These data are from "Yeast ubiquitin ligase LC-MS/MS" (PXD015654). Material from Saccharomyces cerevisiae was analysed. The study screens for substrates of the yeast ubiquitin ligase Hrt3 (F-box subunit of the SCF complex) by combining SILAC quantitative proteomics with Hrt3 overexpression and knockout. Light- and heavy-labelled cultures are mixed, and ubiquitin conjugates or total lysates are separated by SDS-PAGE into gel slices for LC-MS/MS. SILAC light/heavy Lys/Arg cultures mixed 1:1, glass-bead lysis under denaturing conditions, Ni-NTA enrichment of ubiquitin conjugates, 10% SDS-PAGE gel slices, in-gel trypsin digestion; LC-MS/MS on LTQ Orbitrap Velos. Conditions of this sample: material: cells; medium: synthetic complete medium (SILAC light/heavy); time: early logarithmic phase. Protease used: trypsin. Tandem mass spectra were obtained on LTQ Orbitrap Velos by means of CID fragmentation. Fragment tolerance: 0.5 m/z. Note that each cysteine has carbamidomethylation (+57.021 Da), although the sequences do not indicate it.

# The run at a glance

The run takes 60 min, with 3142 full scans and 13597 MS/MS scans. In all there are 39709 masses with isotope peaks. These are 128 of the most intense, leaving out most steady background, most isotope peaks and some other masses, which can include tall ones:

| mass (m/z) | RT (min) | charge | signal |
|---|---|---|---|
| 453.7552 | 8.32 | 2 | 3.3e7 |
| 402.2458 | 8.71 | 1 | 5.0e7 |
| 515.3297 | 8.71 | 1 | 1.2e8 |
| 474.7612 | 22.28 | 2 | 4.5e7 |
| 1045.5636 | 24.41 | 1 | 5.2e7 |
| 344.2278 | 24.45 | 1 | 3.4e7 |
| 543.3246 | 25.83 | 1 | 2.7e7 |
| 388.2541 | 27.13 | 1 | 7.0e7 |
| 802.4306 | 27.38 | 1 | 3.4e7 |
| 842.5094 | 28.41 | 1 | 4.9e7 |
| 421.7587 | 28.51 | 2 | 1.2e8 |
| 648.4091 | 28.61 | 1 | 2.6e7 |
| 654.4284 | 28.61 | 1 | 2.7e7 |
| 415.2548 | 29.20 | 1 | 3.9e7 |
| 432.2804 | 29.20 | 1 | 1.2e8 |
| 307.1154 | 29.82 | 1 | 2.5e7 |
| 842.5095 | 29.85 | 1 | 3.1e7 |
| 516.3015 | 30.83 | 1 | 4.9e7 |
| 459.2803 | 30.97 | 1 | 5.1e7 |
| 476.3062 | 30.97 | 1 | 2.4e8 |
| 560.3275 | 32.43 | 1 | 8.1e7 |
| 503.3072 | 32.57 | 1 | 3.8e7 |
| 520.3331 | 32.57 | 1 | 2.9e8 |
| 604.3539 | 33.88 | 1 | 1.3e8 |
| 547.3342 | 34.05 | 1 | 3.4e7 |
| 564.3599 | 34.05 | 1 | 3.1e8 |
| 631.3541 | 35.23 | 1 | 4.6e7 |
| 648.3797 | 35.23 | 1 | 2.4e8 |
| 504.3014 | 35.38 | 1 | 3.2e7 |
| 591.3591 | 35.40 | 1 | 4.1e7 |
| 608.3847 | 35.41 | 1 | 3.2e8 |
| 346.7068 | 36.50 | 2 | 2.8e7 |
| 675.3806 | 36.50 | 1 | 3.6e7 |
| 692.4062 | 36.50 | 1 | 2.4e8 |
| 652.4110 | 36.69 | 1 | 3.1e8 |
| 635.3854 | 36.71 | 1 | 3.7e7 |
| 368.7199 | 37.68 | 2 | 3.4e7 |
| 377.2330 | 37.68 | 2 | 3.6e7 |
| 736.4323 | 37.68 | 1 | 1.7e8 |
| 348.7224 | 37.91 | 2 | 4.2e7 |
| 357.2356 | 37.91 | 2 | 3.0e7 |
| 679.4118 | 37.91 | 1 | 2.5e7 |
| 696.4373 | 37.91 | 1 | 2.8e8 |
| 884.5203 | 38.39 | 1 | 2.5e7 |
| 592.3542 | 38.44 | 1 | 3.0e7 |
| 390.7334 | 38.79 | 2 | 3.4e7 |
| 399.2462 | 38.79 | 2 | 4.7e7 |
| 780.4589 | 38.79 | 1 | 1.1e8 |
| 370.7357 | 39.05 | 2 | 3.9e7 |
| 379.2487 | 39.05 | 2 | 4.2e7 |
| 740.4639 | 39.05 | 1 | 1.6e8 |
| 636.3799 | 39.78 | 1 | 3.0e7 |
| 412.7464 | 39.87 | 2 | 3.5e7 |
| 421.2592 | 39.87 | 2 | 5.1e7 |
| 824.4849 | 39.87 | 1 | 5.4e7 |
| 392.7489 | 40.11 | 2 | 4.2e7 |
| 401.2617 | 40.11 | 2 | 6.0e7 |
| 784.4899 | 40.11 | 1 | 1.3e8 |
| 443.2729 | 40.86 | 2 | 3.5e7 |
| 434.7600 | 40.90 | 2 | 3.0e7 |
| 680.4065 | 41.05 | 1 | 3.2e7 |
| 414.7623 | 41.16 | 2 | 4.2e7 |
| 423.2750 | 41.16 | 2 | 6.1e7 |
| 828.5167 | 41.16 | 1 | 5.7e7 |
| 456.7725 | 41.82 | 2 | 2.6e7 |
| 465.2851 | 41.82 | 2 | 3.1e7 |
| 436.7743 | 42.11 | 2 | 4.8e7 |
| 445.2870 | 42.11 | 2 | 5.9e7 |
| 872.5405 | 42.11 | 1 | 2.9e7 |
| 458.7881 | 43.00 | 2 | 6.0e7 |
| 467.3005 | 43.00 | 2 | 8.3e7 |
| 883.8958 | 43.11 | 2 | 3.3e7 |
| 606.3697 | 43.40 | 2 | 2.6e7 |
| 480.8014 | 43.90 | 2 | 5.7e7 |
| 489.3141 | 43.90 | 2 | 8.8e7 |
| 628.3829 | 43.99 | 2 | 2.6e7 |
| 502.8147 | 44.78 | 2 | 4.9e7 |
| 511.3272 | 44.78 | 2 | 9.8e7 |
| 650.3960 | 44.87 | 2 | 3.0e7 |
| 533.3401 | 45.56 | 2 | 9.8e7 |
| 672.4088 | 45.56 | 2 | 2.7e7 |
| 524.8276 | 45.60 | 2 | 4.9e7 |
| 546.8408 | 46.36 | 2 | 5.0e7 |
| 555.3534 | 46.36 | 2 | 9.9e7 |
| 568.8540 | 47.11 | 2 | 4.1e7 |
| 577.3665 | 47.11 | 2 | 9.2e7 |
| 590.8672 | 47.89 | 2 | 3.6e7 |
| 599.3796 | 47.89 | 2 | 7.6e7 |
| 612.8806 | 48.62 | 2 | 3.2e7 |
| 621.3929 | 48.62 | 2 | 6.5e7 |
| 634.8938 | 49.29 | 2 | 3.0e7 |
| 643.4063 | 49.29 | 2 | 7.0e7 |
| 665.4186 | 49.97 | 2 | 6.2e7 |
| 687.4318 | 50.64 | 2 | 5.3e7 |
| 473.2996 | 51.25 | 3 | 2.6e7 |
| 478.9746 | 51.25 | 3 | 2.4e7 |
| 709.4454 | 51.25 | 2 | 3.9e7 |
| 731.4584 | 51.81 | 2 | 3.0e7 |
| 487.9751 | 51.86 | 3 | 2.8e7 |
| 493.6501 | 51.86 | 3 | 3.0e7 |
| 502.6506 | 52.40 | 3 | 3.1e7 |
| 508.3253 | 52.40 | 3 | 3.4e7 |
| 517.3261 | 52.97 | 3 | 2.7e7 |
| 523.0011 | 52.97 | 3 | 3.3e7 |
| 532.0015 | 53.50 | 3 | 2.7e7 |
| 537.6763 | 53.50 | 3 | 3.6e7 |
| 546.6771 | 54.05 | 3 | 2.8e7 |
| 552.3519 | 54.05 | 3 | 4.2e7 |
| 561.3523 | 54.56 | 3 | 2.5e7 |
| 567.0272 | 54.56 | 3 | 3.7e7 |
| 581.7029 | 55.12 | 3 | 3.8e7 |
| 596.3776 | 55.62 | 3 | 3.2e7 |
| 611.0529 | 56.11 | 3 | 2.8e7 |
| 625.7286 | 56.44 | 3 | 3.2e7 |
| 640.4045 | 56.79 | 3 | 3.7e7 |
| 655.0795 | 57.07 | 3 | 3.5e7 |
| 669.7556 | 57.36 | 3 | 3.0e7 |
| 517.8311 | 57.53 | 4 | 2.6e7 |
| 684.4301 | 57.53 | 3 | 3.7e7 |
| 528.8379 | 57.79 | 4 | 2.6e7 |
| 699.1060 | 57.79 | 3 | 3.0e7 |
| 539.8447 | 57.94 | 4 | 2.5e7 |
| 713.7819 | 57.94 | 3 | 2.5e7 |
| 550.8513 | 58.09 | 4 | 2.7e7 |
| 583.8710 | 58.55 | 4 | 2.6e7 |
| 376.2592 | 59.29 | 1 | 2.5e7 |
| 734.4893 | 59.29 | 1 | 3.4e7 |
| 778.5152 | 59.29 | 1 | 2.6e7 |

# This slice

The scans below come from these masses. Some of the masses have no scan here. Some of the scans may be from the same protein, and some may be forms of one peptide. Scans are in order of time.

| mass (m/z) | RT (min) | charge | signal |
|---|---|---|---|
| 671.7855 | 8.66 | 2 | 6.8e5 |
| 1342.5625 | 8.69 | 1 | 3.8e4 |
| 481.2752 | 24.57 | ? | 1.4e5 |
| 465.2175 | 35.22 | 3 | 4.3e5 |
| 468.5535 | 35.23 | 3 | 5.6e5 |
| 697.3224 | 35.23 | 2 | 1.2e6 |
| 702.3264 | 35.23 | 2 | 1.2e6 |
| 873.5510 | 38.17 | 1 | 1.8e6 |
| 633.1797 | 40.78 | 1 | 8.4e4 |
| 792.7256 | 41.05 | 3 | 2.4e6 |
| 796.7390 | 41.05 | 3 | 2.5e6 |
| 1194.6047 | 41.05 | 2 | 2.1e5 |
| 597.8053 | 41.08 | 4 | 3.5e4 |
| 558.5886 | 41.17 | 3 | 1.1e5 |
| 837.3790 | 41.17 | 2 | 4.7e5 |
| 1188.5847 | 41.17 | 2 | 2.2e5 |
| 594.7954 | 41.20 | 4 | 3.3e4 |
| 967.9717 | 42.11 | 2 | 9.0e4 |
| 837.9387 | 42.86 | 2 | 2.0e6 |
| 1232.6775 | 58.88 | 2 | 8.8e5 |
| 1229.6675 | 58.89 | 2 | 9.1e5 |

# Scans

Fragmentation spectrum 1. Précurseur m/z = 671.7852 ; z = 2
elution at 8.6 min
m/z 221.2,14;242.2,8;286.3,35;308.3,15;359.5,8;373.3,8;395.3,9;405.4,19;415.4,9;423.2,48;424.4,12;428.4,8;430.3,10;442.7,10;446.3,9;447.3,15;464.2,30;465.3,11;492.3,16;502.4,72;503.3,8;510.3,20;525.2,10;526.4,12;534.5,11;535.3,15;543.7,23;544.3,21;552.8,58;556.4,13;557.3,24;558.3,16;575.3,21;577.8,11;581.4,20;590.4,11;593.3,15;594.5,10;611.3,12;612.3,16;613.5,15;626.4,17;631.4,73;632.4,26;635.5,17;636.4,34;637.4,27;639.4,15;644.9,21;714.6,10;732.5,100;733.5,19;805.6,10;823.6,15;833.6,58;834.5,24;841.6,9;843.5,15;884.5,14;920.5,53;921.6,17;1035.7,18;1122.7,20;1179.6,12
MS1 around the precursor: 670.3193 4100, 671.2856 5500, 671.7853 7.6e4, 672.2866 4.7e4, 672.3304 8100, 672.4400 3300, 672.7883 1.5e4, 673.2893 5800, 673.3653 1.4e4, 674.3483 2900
Fragment matches: 286.3: y2 +TR(+10), 415.4: y3 +E, 502.4: y4 +S, 631.4: y5 +E, 732.5: y6 +T, 833.6: y7 +T, 920.5: y8 +S, 1035.7: y9 +D, 1122.7: y10 +S, 1179.6: y11 +G, 590.4: y11(2+), 221.2: b2 +YG, 308.3: b3 +S, 423.2: b4 +D, 510.3: b5 +S, 611.3: b6 +T, 841.6: b8 +TE, 552.8: y10-18(2+), 405.4: b4-18, 492.3: b5-18, 593.3: b6-18, 395.3: a4, 424.4: b4 iso1, 503.3: y4 iso1, 632.4: y5 iso1, 733.5: y6 iso1, 834.5: y7 iso1, 921.6: y8 iso1
ID: YGSDSTTESETR(+10)
Assignment confidence: near certain, 99%
From: Nicotinamide/nicotinic acid mononucleotide adenylyltransferase 1 (NMA1, Q06178)

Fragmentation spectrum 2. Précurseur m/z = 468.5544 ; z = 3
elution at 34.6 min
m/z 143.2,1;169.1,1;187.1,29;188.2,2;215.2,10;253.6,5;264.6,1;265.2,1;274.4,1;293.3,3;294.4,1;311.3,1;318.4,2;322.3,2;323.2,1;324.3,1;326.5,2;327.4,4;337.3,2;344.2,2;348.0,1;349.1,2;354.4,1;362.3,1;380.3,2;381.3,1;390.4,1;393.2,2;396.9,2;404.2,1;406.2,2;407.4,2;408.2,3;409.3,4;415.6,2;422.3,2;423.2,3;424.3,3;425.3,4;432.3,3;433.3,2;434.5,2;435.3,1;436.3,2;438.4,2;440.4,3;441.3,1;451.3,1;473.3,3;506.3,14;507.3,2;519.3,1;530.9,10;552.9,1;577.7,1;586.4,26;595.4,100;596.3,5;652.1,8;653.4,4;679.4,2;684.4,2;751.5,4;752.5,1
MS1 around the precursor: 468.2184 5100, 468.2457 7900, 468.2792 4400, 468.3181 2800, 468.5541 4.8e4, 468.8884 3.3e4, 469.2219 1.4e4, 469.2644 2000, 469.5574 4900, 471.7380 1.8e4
Fragment matches: 322.3: y2 +HR(+10), 409.3: y3 +S, 506.3: y4 +P, 653.4: y5 +F, 327.4: y5(2+), 473.3: y7(2+) +YE, 530.9: y8(2+) +D, 595.4: y9(2+) +E, 652.1: y10(2+) +L, 215.2: b2 +TL, 751.5: b6, 586.4: y9-18(2+), 187.1: a2, 507.3: y4 iso1, 752.5: b6 iso1
ID: TLEDYEFPSHR(+10)
Assignment confidence: near certain, 99%
From: Nicotinamide/nicotinic acid mononucleotide adenylyltransferase 1 (NMA1, Q06178)

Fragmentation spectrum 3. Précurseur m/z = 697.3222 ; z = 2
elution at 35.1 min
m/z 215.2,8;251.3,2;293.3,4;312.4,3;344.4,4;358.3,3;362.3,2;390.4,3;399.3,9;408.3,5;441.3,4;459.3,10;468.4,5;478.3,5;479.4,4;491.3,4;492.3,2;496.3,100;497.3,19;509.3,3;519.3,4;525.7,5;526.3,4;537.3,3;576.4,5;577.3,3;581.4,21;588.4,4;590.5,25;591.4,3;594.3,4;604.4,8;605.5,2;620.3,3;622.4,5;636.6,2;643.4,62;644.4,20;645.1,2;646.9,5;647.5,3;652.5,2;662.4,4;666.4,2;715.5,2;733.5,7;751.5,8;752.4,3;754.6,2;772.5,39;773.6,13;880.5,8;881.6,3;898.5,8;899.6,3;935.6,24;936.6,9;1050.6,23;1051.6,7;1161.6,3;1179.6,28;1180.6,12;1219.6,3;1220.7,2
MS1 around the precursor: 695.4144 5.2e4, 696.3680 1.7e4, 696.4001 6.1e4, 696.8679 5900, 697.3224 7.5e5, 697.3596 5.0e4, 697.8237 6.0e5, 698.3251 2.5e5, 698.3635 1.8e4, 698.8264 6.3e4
Compared with scan 2, the neutral mass is about 10.01 Da lighter. The peaks in common include that scan's b2 and b6. Moved by the same mass, divided by the ion's charge: scan 2's y2 to 312.4, y3 to 399.3, y4 to 496.3, y5 to 643.4, y7(2+) to 468.4.
Fragment matches: 312.4: y2 +HR, 399.3: y3 +S, 496.3: y4 +P, 643.4: y5 +F, 772.5: y6 +E, 935.6: y7 +Y, 468.4: y7(2+), 1050.6: y8 +D, 1179.6: y9 +E, 590.5: y9(2+), 646.9: y10(2+) +L, 215.2: b2 +TL, 344.4: b3 +E, 459.3: b4 +D, 622.4: b5 +Y, 751.5: b6 +E, 898.5: b7 +F, 1219.6: b10 +PSH, 478.3: y4-18, 1161.6: y9-18, 581.4: y9-18(2+), 441.3: b4-18, 604.4: b5-18, 733.5: b6-18, 880.5: b7-18, 497.3: y4 iso1, 605.5: b5-18 iso1, 644.4: y5 iso1, 752.4: b6 iso1, 773.6: y6 iso1, 881.6: b7-18 iso1, 899.6: b7 iso1, 936.6: y7 iso1, 1051.6: y8 iso1, 1180.6: y9 iso1, 1220.7: b10 iso1
ID: TLEDYEFPSHR
Assignment confidence: near certain, 99%
From: Nicotinamide/nicotinic acid mononucleotide adenylyltransferase 1 (NMA1, Q06178)

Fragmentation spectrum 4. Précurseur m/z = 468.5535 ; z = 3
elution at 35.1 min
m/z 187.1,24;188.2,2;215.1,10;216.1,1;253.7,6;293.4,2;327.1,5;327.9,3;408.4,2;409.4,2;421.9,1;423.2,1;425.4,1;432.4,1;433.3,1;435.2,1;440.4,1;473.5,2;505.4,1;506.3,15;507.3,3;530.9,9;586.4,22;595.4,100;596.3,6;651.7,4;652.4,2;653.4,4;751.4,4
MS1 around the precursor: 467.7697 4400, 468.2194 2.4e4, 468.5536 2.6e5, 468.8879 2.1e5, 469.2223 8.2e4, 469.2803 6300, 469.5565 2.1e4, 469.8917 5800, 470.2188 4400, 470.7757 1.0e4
Same precursor as scan 2. Shared peaks include that scan's b6, y3, y4, y5, y7(2+), y8(2+), y9(2+) and y10(2+).
Fragment matches: 409.4: y3 +SHR(+10), 506.3: y4 +P, 253.7: y4(2+), 653.4: y5 +F, 473.5: y7(2+) +YE, 530.9: y8(2+) +D, 595.4: y9(2+) +E, 651.7: y10(2+) +L, 215.1: b2 +TL, 751.4: b6, 586.4: y9-18(2+), 187.1: a2, 507.3: y4 iso1
ID: TLEDYEFPSHR(+10)
Assignment confidence: near certain, 99%
From: Nicotinamide/nicotinic acid mononucleotide adenylyltransferase 1 (NMA1, Q06178)

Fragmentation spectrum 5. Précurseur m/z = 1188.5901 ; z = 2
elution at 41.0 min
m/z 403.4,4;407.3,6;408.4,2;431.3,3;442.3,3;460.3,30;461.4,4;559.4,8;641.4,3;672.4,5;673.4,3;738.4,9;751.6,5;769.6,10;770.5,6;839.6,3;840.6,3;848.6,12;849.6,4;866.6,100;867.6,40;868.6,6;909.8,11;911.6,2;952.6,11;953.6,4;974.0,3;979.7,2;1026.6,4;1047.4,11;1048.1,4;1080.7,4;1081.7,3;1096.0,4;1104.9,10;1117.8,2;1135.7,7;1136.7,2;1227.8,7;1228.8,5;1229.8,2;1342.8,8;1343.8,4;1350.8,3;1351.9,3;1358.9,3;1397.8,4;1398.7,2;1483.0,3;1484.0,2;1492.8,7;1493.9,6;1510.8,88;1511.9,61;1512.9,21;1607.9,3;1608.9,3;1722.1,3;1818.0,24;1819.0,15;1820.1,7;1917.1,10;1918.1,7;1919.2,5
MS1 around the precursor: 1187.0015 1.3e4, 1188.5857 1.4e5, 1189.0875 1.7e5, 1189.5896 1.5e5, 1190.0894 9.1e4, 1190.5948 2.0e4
Fragment matches: 460.3: y4, 672.4: y6 +PD, 769.6: y7 +P, 866.6: y8 +P, 979.7: y9 +I, 1350.8: y12 +EEL, 1818.0: y17, 909.8: y17(2+), 1047.4: y19(2+) +FK, 1104.9: y20(2+) +D, 431.3: b4, 559.4: b5 +K, 911.6: b9, 1026.6: b10 +D, 1397.8: b13 +EEL, 1510.8: b14 +I, 1607.9: b15 +P, 1917.1: b18 +PPD, 442.3: y4-18, 751.6: y7-18, 848.6: y8-18, 1492.8: b14-18, 403.4: a4, 461.4: y4 iso1, 673.4: y6 iso1, 770.5: y7 iso1, 867.6: y8 iso1, 1398.7: b13 iso1, 1511.9: b14 iso1, 1819.0: y17 iso1, 1918.1: b18 iso1
ID: APDFKPPSADEELIPPPDPESK
Assignment confidence: near certain, 99%
From: Nicotinamide/nicotinic acid mononucleotide adenylyltransferase 1 (NMA1, Q06178)

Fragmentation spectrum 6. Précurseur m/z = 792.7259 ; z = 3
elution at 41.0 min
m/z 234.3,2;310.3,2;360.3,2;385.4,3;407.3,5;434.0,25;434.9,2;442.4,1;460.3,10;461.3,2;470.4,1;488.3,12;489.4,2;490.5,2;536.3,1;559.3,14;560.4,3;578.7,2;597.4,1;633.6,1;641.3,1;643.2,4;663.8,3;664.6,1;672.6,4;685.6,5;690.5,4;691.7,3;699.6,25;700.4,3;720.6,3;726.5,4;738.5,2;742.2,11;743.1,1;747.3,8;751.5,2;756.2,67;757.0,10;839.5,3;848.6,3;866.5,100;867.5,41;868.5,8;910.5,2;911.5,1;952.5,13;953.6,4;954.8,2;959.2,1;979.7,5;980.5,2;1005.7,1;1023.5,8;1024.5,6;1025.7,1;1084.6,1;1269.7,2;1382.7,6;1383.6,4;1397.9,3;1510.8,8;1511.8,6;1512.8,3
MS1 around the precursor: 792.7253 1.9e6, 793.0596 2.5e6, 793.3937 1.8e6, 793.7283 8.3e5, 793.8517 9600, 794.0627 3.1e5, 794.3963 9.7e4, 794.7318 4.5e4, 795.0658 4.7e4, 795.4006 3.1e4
Same neutral mass as scan 5, in a different charge state and at about the same time. Shared peaks include that scan's b5, b13, b14, y4, y6, y8 and y9.
Fragment matches: 460.3: y4, 672.6: y6 +PD, 385.4: y7(2+) +P, 866.5: y8 +P, 434.0: y8(2+), 979.7: y9 +I, 490.5: y9(2+), 559.3: b5, 1397.9: b13, 699.6: b13(2+), 1510.8: b14 +I, 756.2: b14(2+), 690.5: b13-18(2+), 747.3: b14-18(2+) or b14-17(2+), 461.3: y4 iso1, 560.4: b5 iso1, 867.5: y8 iso1, 980.5: y9 iso1, 1511.8: b14 iso1
ID: APDFKPPSADEELIPPPDPESK
Assignment confidence: very likely, 90%
From: Nicotinamide/nicotinic acid mononucleotide adenylyltransferase 1 (NMA1, Q06178)

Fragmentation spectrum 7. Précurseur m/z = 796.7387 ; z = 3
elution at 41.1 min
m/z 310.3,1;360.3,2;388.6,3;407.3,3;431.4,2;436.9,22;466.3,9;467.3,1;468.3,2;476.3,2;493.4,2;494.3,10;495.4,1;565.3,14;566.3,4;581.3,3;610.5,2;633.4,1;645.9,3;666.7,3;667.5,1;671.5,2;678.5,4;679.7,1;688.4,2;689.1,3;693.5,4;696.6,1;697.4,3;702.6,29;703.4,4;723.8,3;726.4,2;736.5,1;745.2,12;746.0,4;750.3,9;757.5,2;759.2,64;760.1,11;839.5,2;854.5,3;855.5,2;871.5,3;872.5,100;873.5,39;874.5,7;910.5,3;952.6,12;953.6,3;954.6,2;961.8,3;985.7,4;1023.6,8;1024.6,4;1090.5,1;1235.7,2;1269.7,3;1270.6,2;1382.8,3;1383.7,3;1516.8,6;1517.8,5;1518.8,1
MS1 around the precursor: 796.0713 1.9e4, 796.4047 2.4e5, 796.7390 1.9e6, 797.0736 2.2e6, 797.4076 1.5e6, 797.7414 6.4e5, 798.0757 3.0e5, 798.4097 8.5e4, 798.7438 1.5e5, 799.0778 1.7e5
Fragment matches: 466.3: y4, 678.5: y6 +PD, 388.6: y7(2+) +P, 872.5: y8 +P, 436.9: y8(2+), 985.7: y9 +I, 431.4: b4, 565.3: b5 +K(+6), 645.9: b12(2+), 1516.8: b14 +LI, 759.2: b14(2+), 854.5: y8-18, 693.5: b13-18(2+), 750.3: b14-18(2+), 702.6: b13(2+) or y19(3+), 467.3: y4 iso1, 566.3: b5 iso1, 855.5: y8-18 iso1, 873.5: y8 iso1, 1517.8: b14 iso1
ID: APDFK(+6)PPSADEELIPPPDPESK(+6)
Assignment confidence: near certain, 99%
From: Nicotinamide/nicotinic acid mononucleotide adenylyltransferase 1 (NMA1, Q06178)

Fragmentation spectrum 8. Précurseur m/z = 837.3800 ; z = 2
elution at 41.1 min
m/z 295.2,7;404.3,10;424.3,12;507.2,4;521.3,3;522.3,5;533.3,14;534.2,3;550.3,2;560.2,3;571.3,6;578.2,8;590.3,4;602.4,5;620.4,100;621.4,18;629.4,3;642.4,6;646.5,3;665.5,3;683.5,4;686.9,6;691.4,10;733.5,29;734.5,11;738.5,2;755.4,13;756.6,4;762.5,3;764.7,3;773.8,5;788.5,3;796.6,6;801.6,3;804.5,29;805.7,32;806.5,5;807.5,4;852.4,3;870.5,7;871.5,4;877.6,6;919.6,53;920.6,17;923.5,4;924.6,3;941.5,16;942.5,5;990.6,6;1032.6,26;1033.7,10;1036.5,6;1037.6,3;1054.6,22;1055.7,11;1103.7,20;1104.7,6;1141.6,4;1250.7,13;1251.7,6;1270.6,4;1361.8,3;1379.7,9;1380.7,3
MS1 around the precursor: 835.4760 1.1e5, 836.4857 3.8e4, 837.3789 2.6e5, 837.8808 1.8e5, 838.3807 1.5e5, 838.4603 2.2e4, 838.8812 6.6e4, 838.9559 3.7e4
Fragment matches: 404.3: y3 +QTR, 533.3: y4 +E, 620.4: y5 +S, 733.5: y6 +I, 804.5: y7 +A, 919.6: y8 +D, 1032.6: y9 +L, 1103.7: y10 +A, 1250.7: y11 +M(ox), 1379.7: y12 +E, 295.2: b2 +M(ox)F, 424.3: b3 +E, 571.3: b4 +M(ox), 642.4: b5 +A, 755.4: b6 +L, 870.5: b7 +D, 941.5: b8 +A, 1054.6: b9 +I, 1141.6: b10 +S, 1270.6: b11 +E, 602.4: y5-18, 1361.8: y12-18, 852.4: b7-18, 923.5: b8-18, 1036.5: b9-18, 534.2: y4 iso1, 621.4: y5 iso1, 734.5: y6 iso1, 756.6: b6 iso1, 871.5: b7 iso1, 920.6: y8 iso1, 942.5: b8 iso1, 1033.7: y9 iso1, 1037.6: b9-18 iso1, 1055.7: b9 iso1, 1104.7: y10 iso1, 1251.7: y11 iso1
ID: M(ox)FEM(ox)ALDAISEQTR
Assignment confidence: near certain, 99%
From: Nicotinamide/nicotinic acid mononucleotide adenylyltransferase 1 (NMA1, Q06178)

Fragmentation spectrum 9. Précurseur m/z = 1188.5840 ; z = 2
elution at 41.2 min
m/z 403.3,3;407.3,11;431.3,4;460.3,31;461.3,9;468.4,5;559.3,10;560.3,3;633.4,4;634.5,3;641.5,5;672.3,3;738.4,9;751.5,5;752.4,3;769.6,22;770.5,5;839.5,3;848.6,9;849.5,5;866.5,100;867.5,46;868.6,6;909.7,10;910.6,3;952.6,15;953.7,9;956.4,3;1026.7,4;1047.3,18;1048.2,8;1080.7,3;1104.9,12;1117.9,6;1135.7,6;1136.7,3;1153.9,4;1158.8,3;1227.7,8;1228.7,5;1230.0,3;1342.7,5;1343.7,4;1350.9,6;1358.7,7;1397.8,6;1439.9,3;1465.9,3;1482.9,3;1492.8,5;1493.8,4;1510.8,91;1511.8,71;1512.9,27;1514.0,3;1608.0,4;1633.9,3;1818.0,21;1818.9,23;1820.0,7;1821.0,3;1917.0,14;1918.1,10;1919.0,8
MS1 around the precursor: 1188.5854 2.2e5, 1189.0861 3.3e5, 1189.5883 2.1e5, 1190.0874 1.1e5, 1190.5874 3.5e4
Same neutral mass as scan 6, in a different charge state and at about the same time. Recurring here: scan 6's b5, b13, b14, y4, y6 and y8.
Fragment matches: 460.3: y4, 672.3: y6 +PD, 866.5: y8 +PP, 1350.9: y12, 1818.0: y17, 909.7: y17(2+), 1047.3: y19(2+) +FK, 1104.9: y20(2+) +D, 431.3: b4, 559.3: b5 +K, 1397.8: b13, 1510.8: b14 +I, 1917.0: b18, 751.5: y7-18, 848.6: y8-18, 1492.8: b14-18, 403.3: a4, 461.3: y4 iso1, 560.3: b5 iso1, 867.5: y8 iso1, 1511.8: b14 iso1, 1818.9: y17 iso1, 1918.1: b18 iso1
ID: APDFKPPSADEELIPPPDPESK
Assignment confidence: near certain, 99%
From: Nicotinamide/nicotinic acid mononucleotide adenylyltransferase 1 (NMA1, Q06178)

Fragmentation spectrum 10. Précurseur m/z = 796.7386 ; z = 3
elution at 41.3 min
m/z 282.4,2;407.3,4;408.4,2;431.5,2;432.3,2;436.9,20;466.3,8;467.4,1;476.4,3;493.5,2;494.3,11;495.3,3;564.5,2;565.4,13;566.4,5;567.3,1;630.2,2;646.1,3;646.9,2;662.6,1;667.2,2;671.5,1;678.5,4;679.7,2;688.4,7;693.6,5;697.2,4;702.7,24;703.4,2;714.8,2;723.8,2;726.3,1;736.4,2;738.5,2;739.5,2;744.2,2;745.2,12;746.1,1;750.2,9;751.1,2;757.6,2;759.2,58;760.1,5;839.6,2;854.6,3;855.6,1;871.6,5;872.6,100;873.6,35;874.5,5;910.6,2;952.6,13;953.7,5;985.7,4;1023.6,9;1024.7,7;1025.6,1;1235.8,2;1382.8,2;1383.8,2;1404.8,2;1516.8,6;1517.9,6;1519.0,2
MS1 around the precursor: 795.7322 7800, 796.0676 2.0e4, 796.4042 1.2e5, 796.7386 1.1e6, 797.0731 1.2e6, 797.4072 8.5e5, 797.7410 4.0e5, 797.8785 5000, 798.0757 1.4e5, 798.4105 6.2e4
Same precursor as scan 7 and at about the same time. The peaks in common include scan 7's b12(2+), b14, b14(2+), y4, y6, y8, y8(2+) and y9.
Fragment matches: 466.3: y4, 678.5: y6 +PD, 872.6: y8 +PP, 436.9: y8(2+), 985.7: y9 +I, 565.4: b5, 646.1: b12(2+), 1516.8: b14 +LI, 759.2: b14(2+), 854.6: y8-18, 693.6: b13-18(2+), 750.2: b14-18(2+), 702.7: b13(2+) or y19(3+), 467.4: y4 iso1, 566.4: b5 iso1, 679.7: y6 iso1, 855.6: y8-18 iso1, 873.6: y8 iso1, 1517.9: b14 iso1
ID: APDFK(+6)PPSADEELIPPPDPESK(+6)
Assignment confidence: very likely, 90%
From: Nicotinamide/nicotinic acid mononucleotide adenylyltransferase 1 (NMA1, Q06178)

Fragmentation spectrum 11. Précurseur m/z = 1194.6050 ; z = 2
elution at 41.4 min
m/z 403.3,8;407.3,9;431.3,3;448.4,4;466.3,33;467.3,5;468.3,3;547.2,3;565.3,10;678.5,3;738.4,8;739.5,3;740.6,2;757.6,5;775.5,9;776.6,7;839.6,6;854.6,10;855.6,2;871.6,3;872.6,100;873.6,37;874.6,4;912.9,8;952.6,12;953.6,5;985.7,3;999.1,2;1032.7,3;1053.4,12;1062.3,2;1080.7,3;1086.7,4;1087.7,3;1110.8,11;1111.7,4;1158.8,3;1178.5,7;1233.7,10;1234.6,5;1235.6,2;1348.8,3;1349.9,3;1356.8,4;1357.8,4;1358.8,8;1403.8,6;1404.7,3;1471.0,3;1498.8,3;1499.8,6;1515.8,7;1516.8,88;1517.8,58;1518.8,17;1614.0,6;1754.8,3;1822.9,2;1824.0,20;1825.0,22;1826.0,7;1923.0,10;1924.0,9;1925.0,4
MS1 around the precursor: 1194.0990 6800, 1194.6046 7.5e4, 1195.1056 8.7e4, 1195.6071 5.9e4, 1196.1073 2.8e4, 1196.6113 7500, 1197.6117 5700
The same neutral mass as scan 7, at another charge and at about the same time. Shared peaks include scan 7's b4, b5, b14, y4, y6, y8 and y9.
Fragment matches: 466.3: y4, 678.5: y6 +PD, 775.5: y7 +P, 872.6: y8 +P, 985.7: y9 +I, 1356.8: y12 +EEL, 1824.0: y17, 1053.4: y19(2+) +FK(+6), 1110.8: y20(2+) +D, 431.3: b4, 565.3: b5 +K(+6), 1032.7: b10, 1403.8: b13 +EEL, 1516.8: b14 +I, 1923.0: b18, 448.4: y4-18, 757.6: y7-18, 854.6: y8-18, 1080.7: y10-18, 1498.8: b14-18, 1499.8: b14-17, 403.3: a4, 467.3: y4 iso1, 855.6: y8-18 iso1, 873.6: y8 iso1, 1357.8: y12 iso1, 1404.7: b13 iso1, 1517.8: b14 iso1, 1825.0: y17 iso1, 1924.0: b18 iso1
ID: APDFK(+6)PPSADEELIPPPDPESK(+6)
Assignment confidence: near certain, 99%
From: Nicotinamide/nicotinic acid mononucleotide adenylyltransferase 1 (NMA1, Q06178)

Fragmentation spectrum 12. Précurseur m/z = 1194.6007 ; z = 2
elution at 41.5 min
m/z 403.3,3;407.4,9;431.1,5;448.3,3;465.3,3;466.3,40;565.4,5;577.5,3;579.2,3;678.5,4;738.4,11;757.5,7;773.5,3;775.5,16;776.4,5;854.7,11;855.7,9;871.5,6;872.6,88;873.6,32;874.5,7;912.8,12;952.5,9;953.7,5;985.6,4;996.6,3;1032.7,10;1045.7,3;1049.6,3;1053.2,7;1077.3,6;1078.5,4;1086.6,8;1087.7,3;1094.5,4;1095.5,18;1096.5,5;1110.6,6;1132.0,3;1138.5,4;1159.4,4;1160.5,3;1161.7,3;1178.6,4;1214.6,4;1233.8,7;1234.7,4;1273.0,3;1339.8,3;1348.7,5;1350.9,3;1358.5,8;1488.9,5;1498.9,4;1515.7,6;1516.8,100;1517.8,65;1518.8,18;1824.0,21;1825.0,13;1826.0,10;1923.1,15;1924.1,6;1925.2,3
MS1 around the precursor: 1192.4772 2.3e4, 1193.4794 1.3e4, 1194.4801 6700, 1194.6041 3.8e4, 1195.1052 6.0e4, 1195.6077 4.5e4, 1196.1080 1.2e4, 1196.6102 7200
The same neutral mass as scan 10, at another charge and at about the same time. Recurring here: scan 10's b5, b14, y4, y6, y8 and y9.
Fragment matches: 466.3: y4, 678.5: y6 +PD, 775.5: y7 +P, 872.6: y8 +P, 985.6: y9 +I, 1824.0: y17, 912.8: y17(2+), 1053.2: y19(2+) +FK(+6), 1110.6: y20(2+) +D, 431.1: b4, 565.4: b5 +K(+6), 1032.7: b10, 1516.8: b14, 1923.1: b18, 448.3: y4-18, 757.5: y7-18, 1339.8: y12-17, 1498.9: b14-18, 403.3: a4, 776.4: y7 iso1, 873.6: y8 iso1, 1517.8: b14 iso1, 1825.0: y17 iso1, 1924.1: b18 iso1
ID: APDFK(+6)PPSADEELIPPPDPESK(+6)
Assignment confidence: near certain, 99%
From: Nicotinamide/nicotinic acid mononucleotide adenylyltransferase 1 (NMA1, Q06178)

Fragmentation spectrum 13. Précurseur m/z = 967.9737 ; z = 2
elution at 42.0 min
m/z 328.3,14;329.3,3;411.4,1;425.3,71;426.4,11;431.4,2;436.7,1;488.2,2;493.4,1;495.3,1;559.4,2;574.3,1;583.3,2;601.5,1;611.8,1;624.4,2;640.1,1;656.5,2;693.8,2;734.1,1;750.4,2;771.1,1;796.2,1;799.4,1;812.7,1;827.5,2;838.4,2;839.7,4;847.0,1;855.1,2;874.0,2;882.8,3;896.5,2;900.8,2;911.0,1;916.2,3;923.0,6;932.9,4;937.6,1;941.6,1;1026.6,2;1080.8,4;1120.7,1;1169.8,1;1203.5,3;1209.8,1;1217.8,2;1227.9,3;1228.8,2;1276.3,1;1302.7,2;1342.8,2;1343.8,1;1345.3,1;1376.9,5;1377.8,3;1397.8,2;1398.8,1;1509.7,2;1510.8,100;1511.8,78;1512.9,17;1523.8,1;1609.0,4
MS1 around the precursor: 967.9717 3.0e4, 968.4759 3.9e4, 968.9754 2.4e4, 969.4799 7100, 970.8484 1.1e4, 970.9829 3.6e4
Compared with scan 9, this peptide measures about 441.22 Da lighter. Shared peaks include scan 9's b5, b13 and b14. Shifted by that mass: scan 9's y8 to 425.3 (y4 here), y17 to 1376.9 (y13 here).
Fragment matches: 328.3: y3 +PPD, 425.3: y4 +P, 1376.9: y13, 932.9: y17(2+), 559.4: b5, 656.5: b6 +P, 1026.6: b10, 1397.8: b13 +EEL, 1510.8: b14 +I, 426.4: y4 iso1, 1377.8: y13 iso1, 1398.8: b13 iso1, 1511.8: b14 iso1
ID: APDFKPPSADEELIPPPD
Assignment confidence: near certain, 99%
From: Nicotinamide/nicotinic acid mononucleotide adenylyltransferase 1 (NMA1, Q06178)

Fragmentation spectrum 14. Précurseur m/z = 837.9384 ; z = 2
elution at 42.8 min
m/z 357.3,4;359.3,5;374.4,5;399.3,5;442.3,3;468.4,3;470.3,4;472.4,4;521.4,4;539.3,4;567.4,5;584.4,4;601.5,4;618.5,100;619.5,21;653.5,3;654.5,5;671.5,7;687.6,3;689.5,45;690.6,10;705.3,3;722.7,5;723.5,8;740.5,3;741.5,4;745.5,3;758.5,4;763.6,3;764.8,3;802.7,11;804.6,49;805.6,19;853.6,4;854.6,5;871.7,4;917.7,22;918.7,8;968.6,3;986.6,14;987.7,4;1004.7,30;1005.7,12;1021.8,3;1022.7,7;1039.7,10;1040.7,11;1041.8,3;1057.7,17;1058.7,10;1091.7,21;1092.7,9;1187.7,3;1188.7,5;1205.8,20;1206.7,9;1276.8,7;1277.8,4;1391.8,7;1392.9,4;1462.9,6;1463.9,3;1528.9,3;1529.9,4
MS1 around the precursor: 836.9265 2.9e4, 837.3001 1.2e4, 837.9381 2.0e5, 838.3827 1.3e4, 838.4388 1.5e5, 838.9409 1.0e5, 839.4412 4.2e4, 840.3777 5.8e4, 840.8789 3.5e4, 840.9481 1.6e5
Fragment matches: 374.4: y3 +NIK, 521.4: y4 +F, 618.5: y5 +P, 689.5: y6 +A, 804.6: y7 +D, 917.7: y8 +I, 1004.7: y9 +S, 1091.7: y10 +S, 1205.8: y11 +N, 1276.8: y12 +A, 1391.8: y13 +D, 1462.9: y14 +A, 399.3: b4, 470.3: b5 +A, 584.4: b6 +N, 758.5: b8 +SS, 871.7: b9 +I, 986.6: b10 +D, 1057.7: b11 +A, 1528.9: b15, 357.3: y3-17, 601.5: y5-17, 1187.7: y11-18, 1188.7: y11-17, 567.4: b6-17, 653.5: b7-18, 654.5: b7-17, 740.5: b8-18, 741.5: b8-17, 853.6: b9-18, 854.6: b9-17, 968.6: b10-18, 1039.7: b11-18, 1040.7: b11-17, 442.3: a5, 619.5: y5 iso1, 690.6: y6 iso1, 805.6: y7 iso1, 918.7: y8 iso1, 1005.7: y9 iso1, 1041.8: b11-17 iso1, 1058.7: b11 iso1, 1092.7: y10 iso1, 1206.7: y11 iso1, 1277.8: y12 iso1, 1392.9: y13 iso1, 1463.9: y14 iso1, 1529.9: b15 iso1
ID: VLADANSSIDAPFNIK
Assignment confidence: near certain, 99%
From: Nicotinamide/nicotinic acid mononucleotide adenylyltransferase 1 (NMA1, Q06178)

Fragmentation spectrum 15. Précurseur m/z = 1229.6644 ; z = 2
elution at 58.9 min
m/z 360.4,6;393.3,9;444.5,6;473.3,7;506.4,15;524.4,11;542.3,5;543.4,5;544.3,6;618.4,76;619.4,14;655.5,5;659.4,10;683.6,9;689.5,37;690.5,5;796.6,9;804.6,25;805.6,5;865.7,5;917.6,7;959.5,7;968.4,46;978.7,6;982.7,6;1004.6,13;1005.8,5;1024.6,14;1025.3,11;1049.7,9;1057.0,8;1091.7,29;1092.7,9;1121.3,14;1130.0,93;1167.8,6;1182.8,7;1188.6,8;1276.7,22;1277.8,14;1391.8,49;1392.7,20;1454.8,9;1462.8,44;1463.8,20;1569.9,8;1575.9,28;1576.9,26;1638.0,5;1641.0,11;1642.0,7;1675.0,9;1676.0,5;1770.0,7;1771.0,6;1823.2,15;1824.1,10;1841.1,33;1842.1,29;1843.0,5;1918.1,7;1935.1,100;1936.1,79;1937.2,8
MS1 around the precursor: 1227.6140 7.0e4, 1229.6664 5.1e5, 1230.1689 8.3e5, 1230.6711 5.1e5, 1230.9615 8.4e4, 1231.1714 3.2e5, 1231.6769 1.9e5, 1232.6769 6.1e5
Against scan 14, this peptide measures about 783.45 Da heavier. Shared peaks include that scan's y6, y7, y8, y9, y10, y12, y13 and y14. Shifted by that mass: scan 14's b4 to 1182.8 (b11 here), b10 to 1770.0 (b17 here), b11 to 1841.1 (b18 here).
Fragment matches: 618.4: y5, 689.5: y6 +A, 804.6: y7 +D, 917.6: y8 +I, 1004.6: y9 +S, 1091.7: y10 +S, 1276.7: y12 +AN, 1391.8: y13 +D, 1462.8: y14 +A, 1575.9: y15 +L, 1675.0: y16 +V, 1935.1: y18 +PY, 968.4: y18(2+), 1024.6: y19(2+) +I, 1130.0: y21(2+) +PI, 524.4: b5, 1182.8: b11, 1454.8: b14 +ANS, 1770.0: b17 +SID, 1841.1: b18 +A, 1918.1: y18-17, 393.3: b4-18, 506.4: b5-18, 865.7: b8-18, 978.7: b9-18, 1049.7: b10-18, 1638.0: b16-17, 1823.2: b18-18, 619.4: y5 iso1, 690.5: y6 iso1, 805.6: y7 iso1, 1005.8: y9 iso1, 1092.7: y10 iso1, 1277.8: y12 iso1, 1392.7: y13 iso1, 1463.8: y14 iso1, 1576.9: y15 iso1, 1676.0: y16 iso1, 1771.0: b17 iso1, 1824.1: b18-18 iso1, 1842.1: b18 iso1, 1936.1: y18 iso1
ID: SIPIIPYVLADANSSIDAPFNIK
Assignment confidence: near certain, 99%
From: Nicotinamide/nicotinic acid mononucleotide adenylyltransferase 1 (NMA1, Q06178)

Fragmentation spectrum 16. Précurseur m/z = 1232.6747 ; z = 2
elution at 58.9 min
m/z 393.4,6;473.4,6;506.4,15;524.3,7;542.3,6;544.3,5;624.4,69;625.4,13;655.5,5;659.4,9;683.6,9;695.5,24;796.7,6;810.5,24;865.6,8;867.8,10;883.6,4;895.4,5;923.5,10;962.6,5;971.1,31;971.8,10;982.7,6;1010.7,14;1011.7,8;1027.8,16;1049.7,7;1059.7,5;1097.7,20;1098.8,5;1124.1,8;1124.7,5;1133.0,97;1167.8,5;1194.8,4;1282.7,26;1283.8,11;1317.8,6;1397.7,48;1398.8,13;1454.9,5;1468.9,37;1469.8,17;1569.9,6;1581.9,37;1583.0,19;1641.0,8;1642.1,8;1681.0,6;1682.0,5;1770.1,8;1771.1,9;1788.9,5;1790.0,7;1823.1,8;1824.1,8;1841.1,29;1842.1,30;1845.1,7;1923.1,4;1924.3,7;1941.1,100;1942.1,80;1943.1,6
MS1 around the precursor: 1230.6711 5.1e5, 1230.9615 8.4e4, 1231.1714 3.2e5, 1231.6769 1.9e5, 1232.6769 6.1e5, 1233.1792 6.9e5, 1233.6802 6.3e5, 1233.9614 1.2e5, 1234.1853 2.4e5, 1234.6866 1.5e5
Compared with scan 15, the neutral mass is about 6.02 Da heavier. The peaks in common include scan 15's b5, b14, b17 and b18. Moved by the same mass: that scan's y5 to 624.4, y6 to 695.5, y7 to 810.5, y8 to 923.5, y9 to 1010.7.
Fragment matches: 624.4: y5, 695.5: y6 +A, 810.5: y7 +D, 923.5: y8 +I, 1010.7: y9 +S, 1097.7: y10 +S, 1282.7: y12 +AN, 1397.7: y13 +D, 1468.9: y14 +A, 1581.9: y15 +L, 1681.0: y16 +V, 1941.1: y18 +PY, 971.1: y18(2+), 1027.8: y19(2+) +I, 1133.0: y21(2+) +PI, 524.3: b5, 883.6: b8 +PYV, 1454.9: b14, 1770.1: b17 +SID, 1841.1: b18 +A, 1194.8: y11-17, 1923.1: y18-18, 393.4: b4-18, 506.4: b5-18, 865.6: b8-18, 1049.7: b10-18, 1823.1: b18-18, 625.4: y5 iso1, 1011.7: y9 iso1, 1098.8: y10 iso1, 1283.8: y12 iso1, 1398.8: y13 iso1, 1469.8: y14 iso1, 1583.0: y15 iso1, 1682.0: y16 iso1, 1771.1: b17 iso1, 1824.1: b18-18 iso1, 1842.1: b18 iso1, 1942.1: y18 iso1
ID: SIPIIPYVLADANSSIDAPFNIK(+6)
Assignment confidence: near certain, 99%
From: Nicotinamide/nicotinic acid mononucleotide adenylyltransferase 1 (NMA1, Q06178)

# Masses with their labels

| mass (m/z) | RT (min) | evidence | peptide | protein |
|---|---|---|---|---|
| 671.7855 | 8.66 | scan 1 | YGSDSTTESETR(+10) | NMA1 |
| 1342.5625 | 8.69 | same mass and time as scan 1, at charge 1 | YGSDSTTESETR(+10) | NMA1 |
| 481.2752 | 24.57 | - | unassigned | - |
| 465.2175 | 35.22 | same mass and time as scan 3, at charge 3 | TLEDYEFPSHR | NMA1 |
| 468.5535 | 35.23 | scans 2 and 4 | TLEDYEFPSHR(+10) | NMA1 |
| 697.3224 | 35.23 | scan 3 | TLEDYEFPSHR | NMA1 |
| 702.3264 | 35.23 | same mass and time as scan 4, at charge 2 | TLEDYEFPSHR(+10) | NMA1 |
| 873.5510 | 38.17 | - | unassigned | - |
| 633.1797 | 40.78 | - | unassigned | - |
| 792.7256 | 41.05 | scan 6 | APDFKPPSADEELIPPPDPESK | NMA1 |
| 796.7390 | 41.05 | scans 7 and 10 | APDFK(+6)PPSADEELIPPPDPESK(+6) | NMA1 |
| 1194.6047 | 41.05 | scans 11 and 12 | APDFK(+6)PPSADEELIPPPDPESK(+6) | NMA1 |
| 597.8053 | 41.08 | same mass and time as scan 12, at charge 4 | APDFK(+6)PPSADEELIPPPDPESK(+6) | NMA1 |
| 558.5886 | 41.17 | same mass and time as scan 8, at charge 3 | M(ox)FEM(ox)ALDAISEQTR | NMA1 |
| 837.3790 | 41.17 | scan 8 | M(ox)FEM(ox)ALDAISEQTR | NMA1 |
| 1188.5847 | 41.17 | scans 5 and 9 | APDFKPPSADEELIPPPDPESK | NMA1 |
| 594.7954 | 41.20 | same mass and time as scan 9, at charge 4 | APDFKPPSADEELIPPPDPESK | NMA1 |
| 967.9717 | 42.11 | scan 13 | APDFKPPSADEELIPPPD | NMA1 |
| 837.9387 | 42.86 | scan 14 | VLADANSSIDAPFNIK | NMA1 |
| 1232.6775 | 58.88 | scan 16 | SIPIIPYVLADANSSIDAPFNIK(+6) | NMA1 |
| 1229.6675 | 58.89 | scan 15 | SIPIIPYVLADANSSIDAPFNIK | NMA1 |

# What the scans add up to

- Scans 1, 2, 3, 4, 5, 6, 7, 8, 9, 10, 11, 12, 13, 14, 15 and 16: 7 peptides of Nicotinamide/nicotinic acid mononucleotide adenylyltransferase 1 (NMA1, Q06178). These scans cover residues 6-27, 31-53, 109-120, 143-153 and 184-197 of its 401 residues.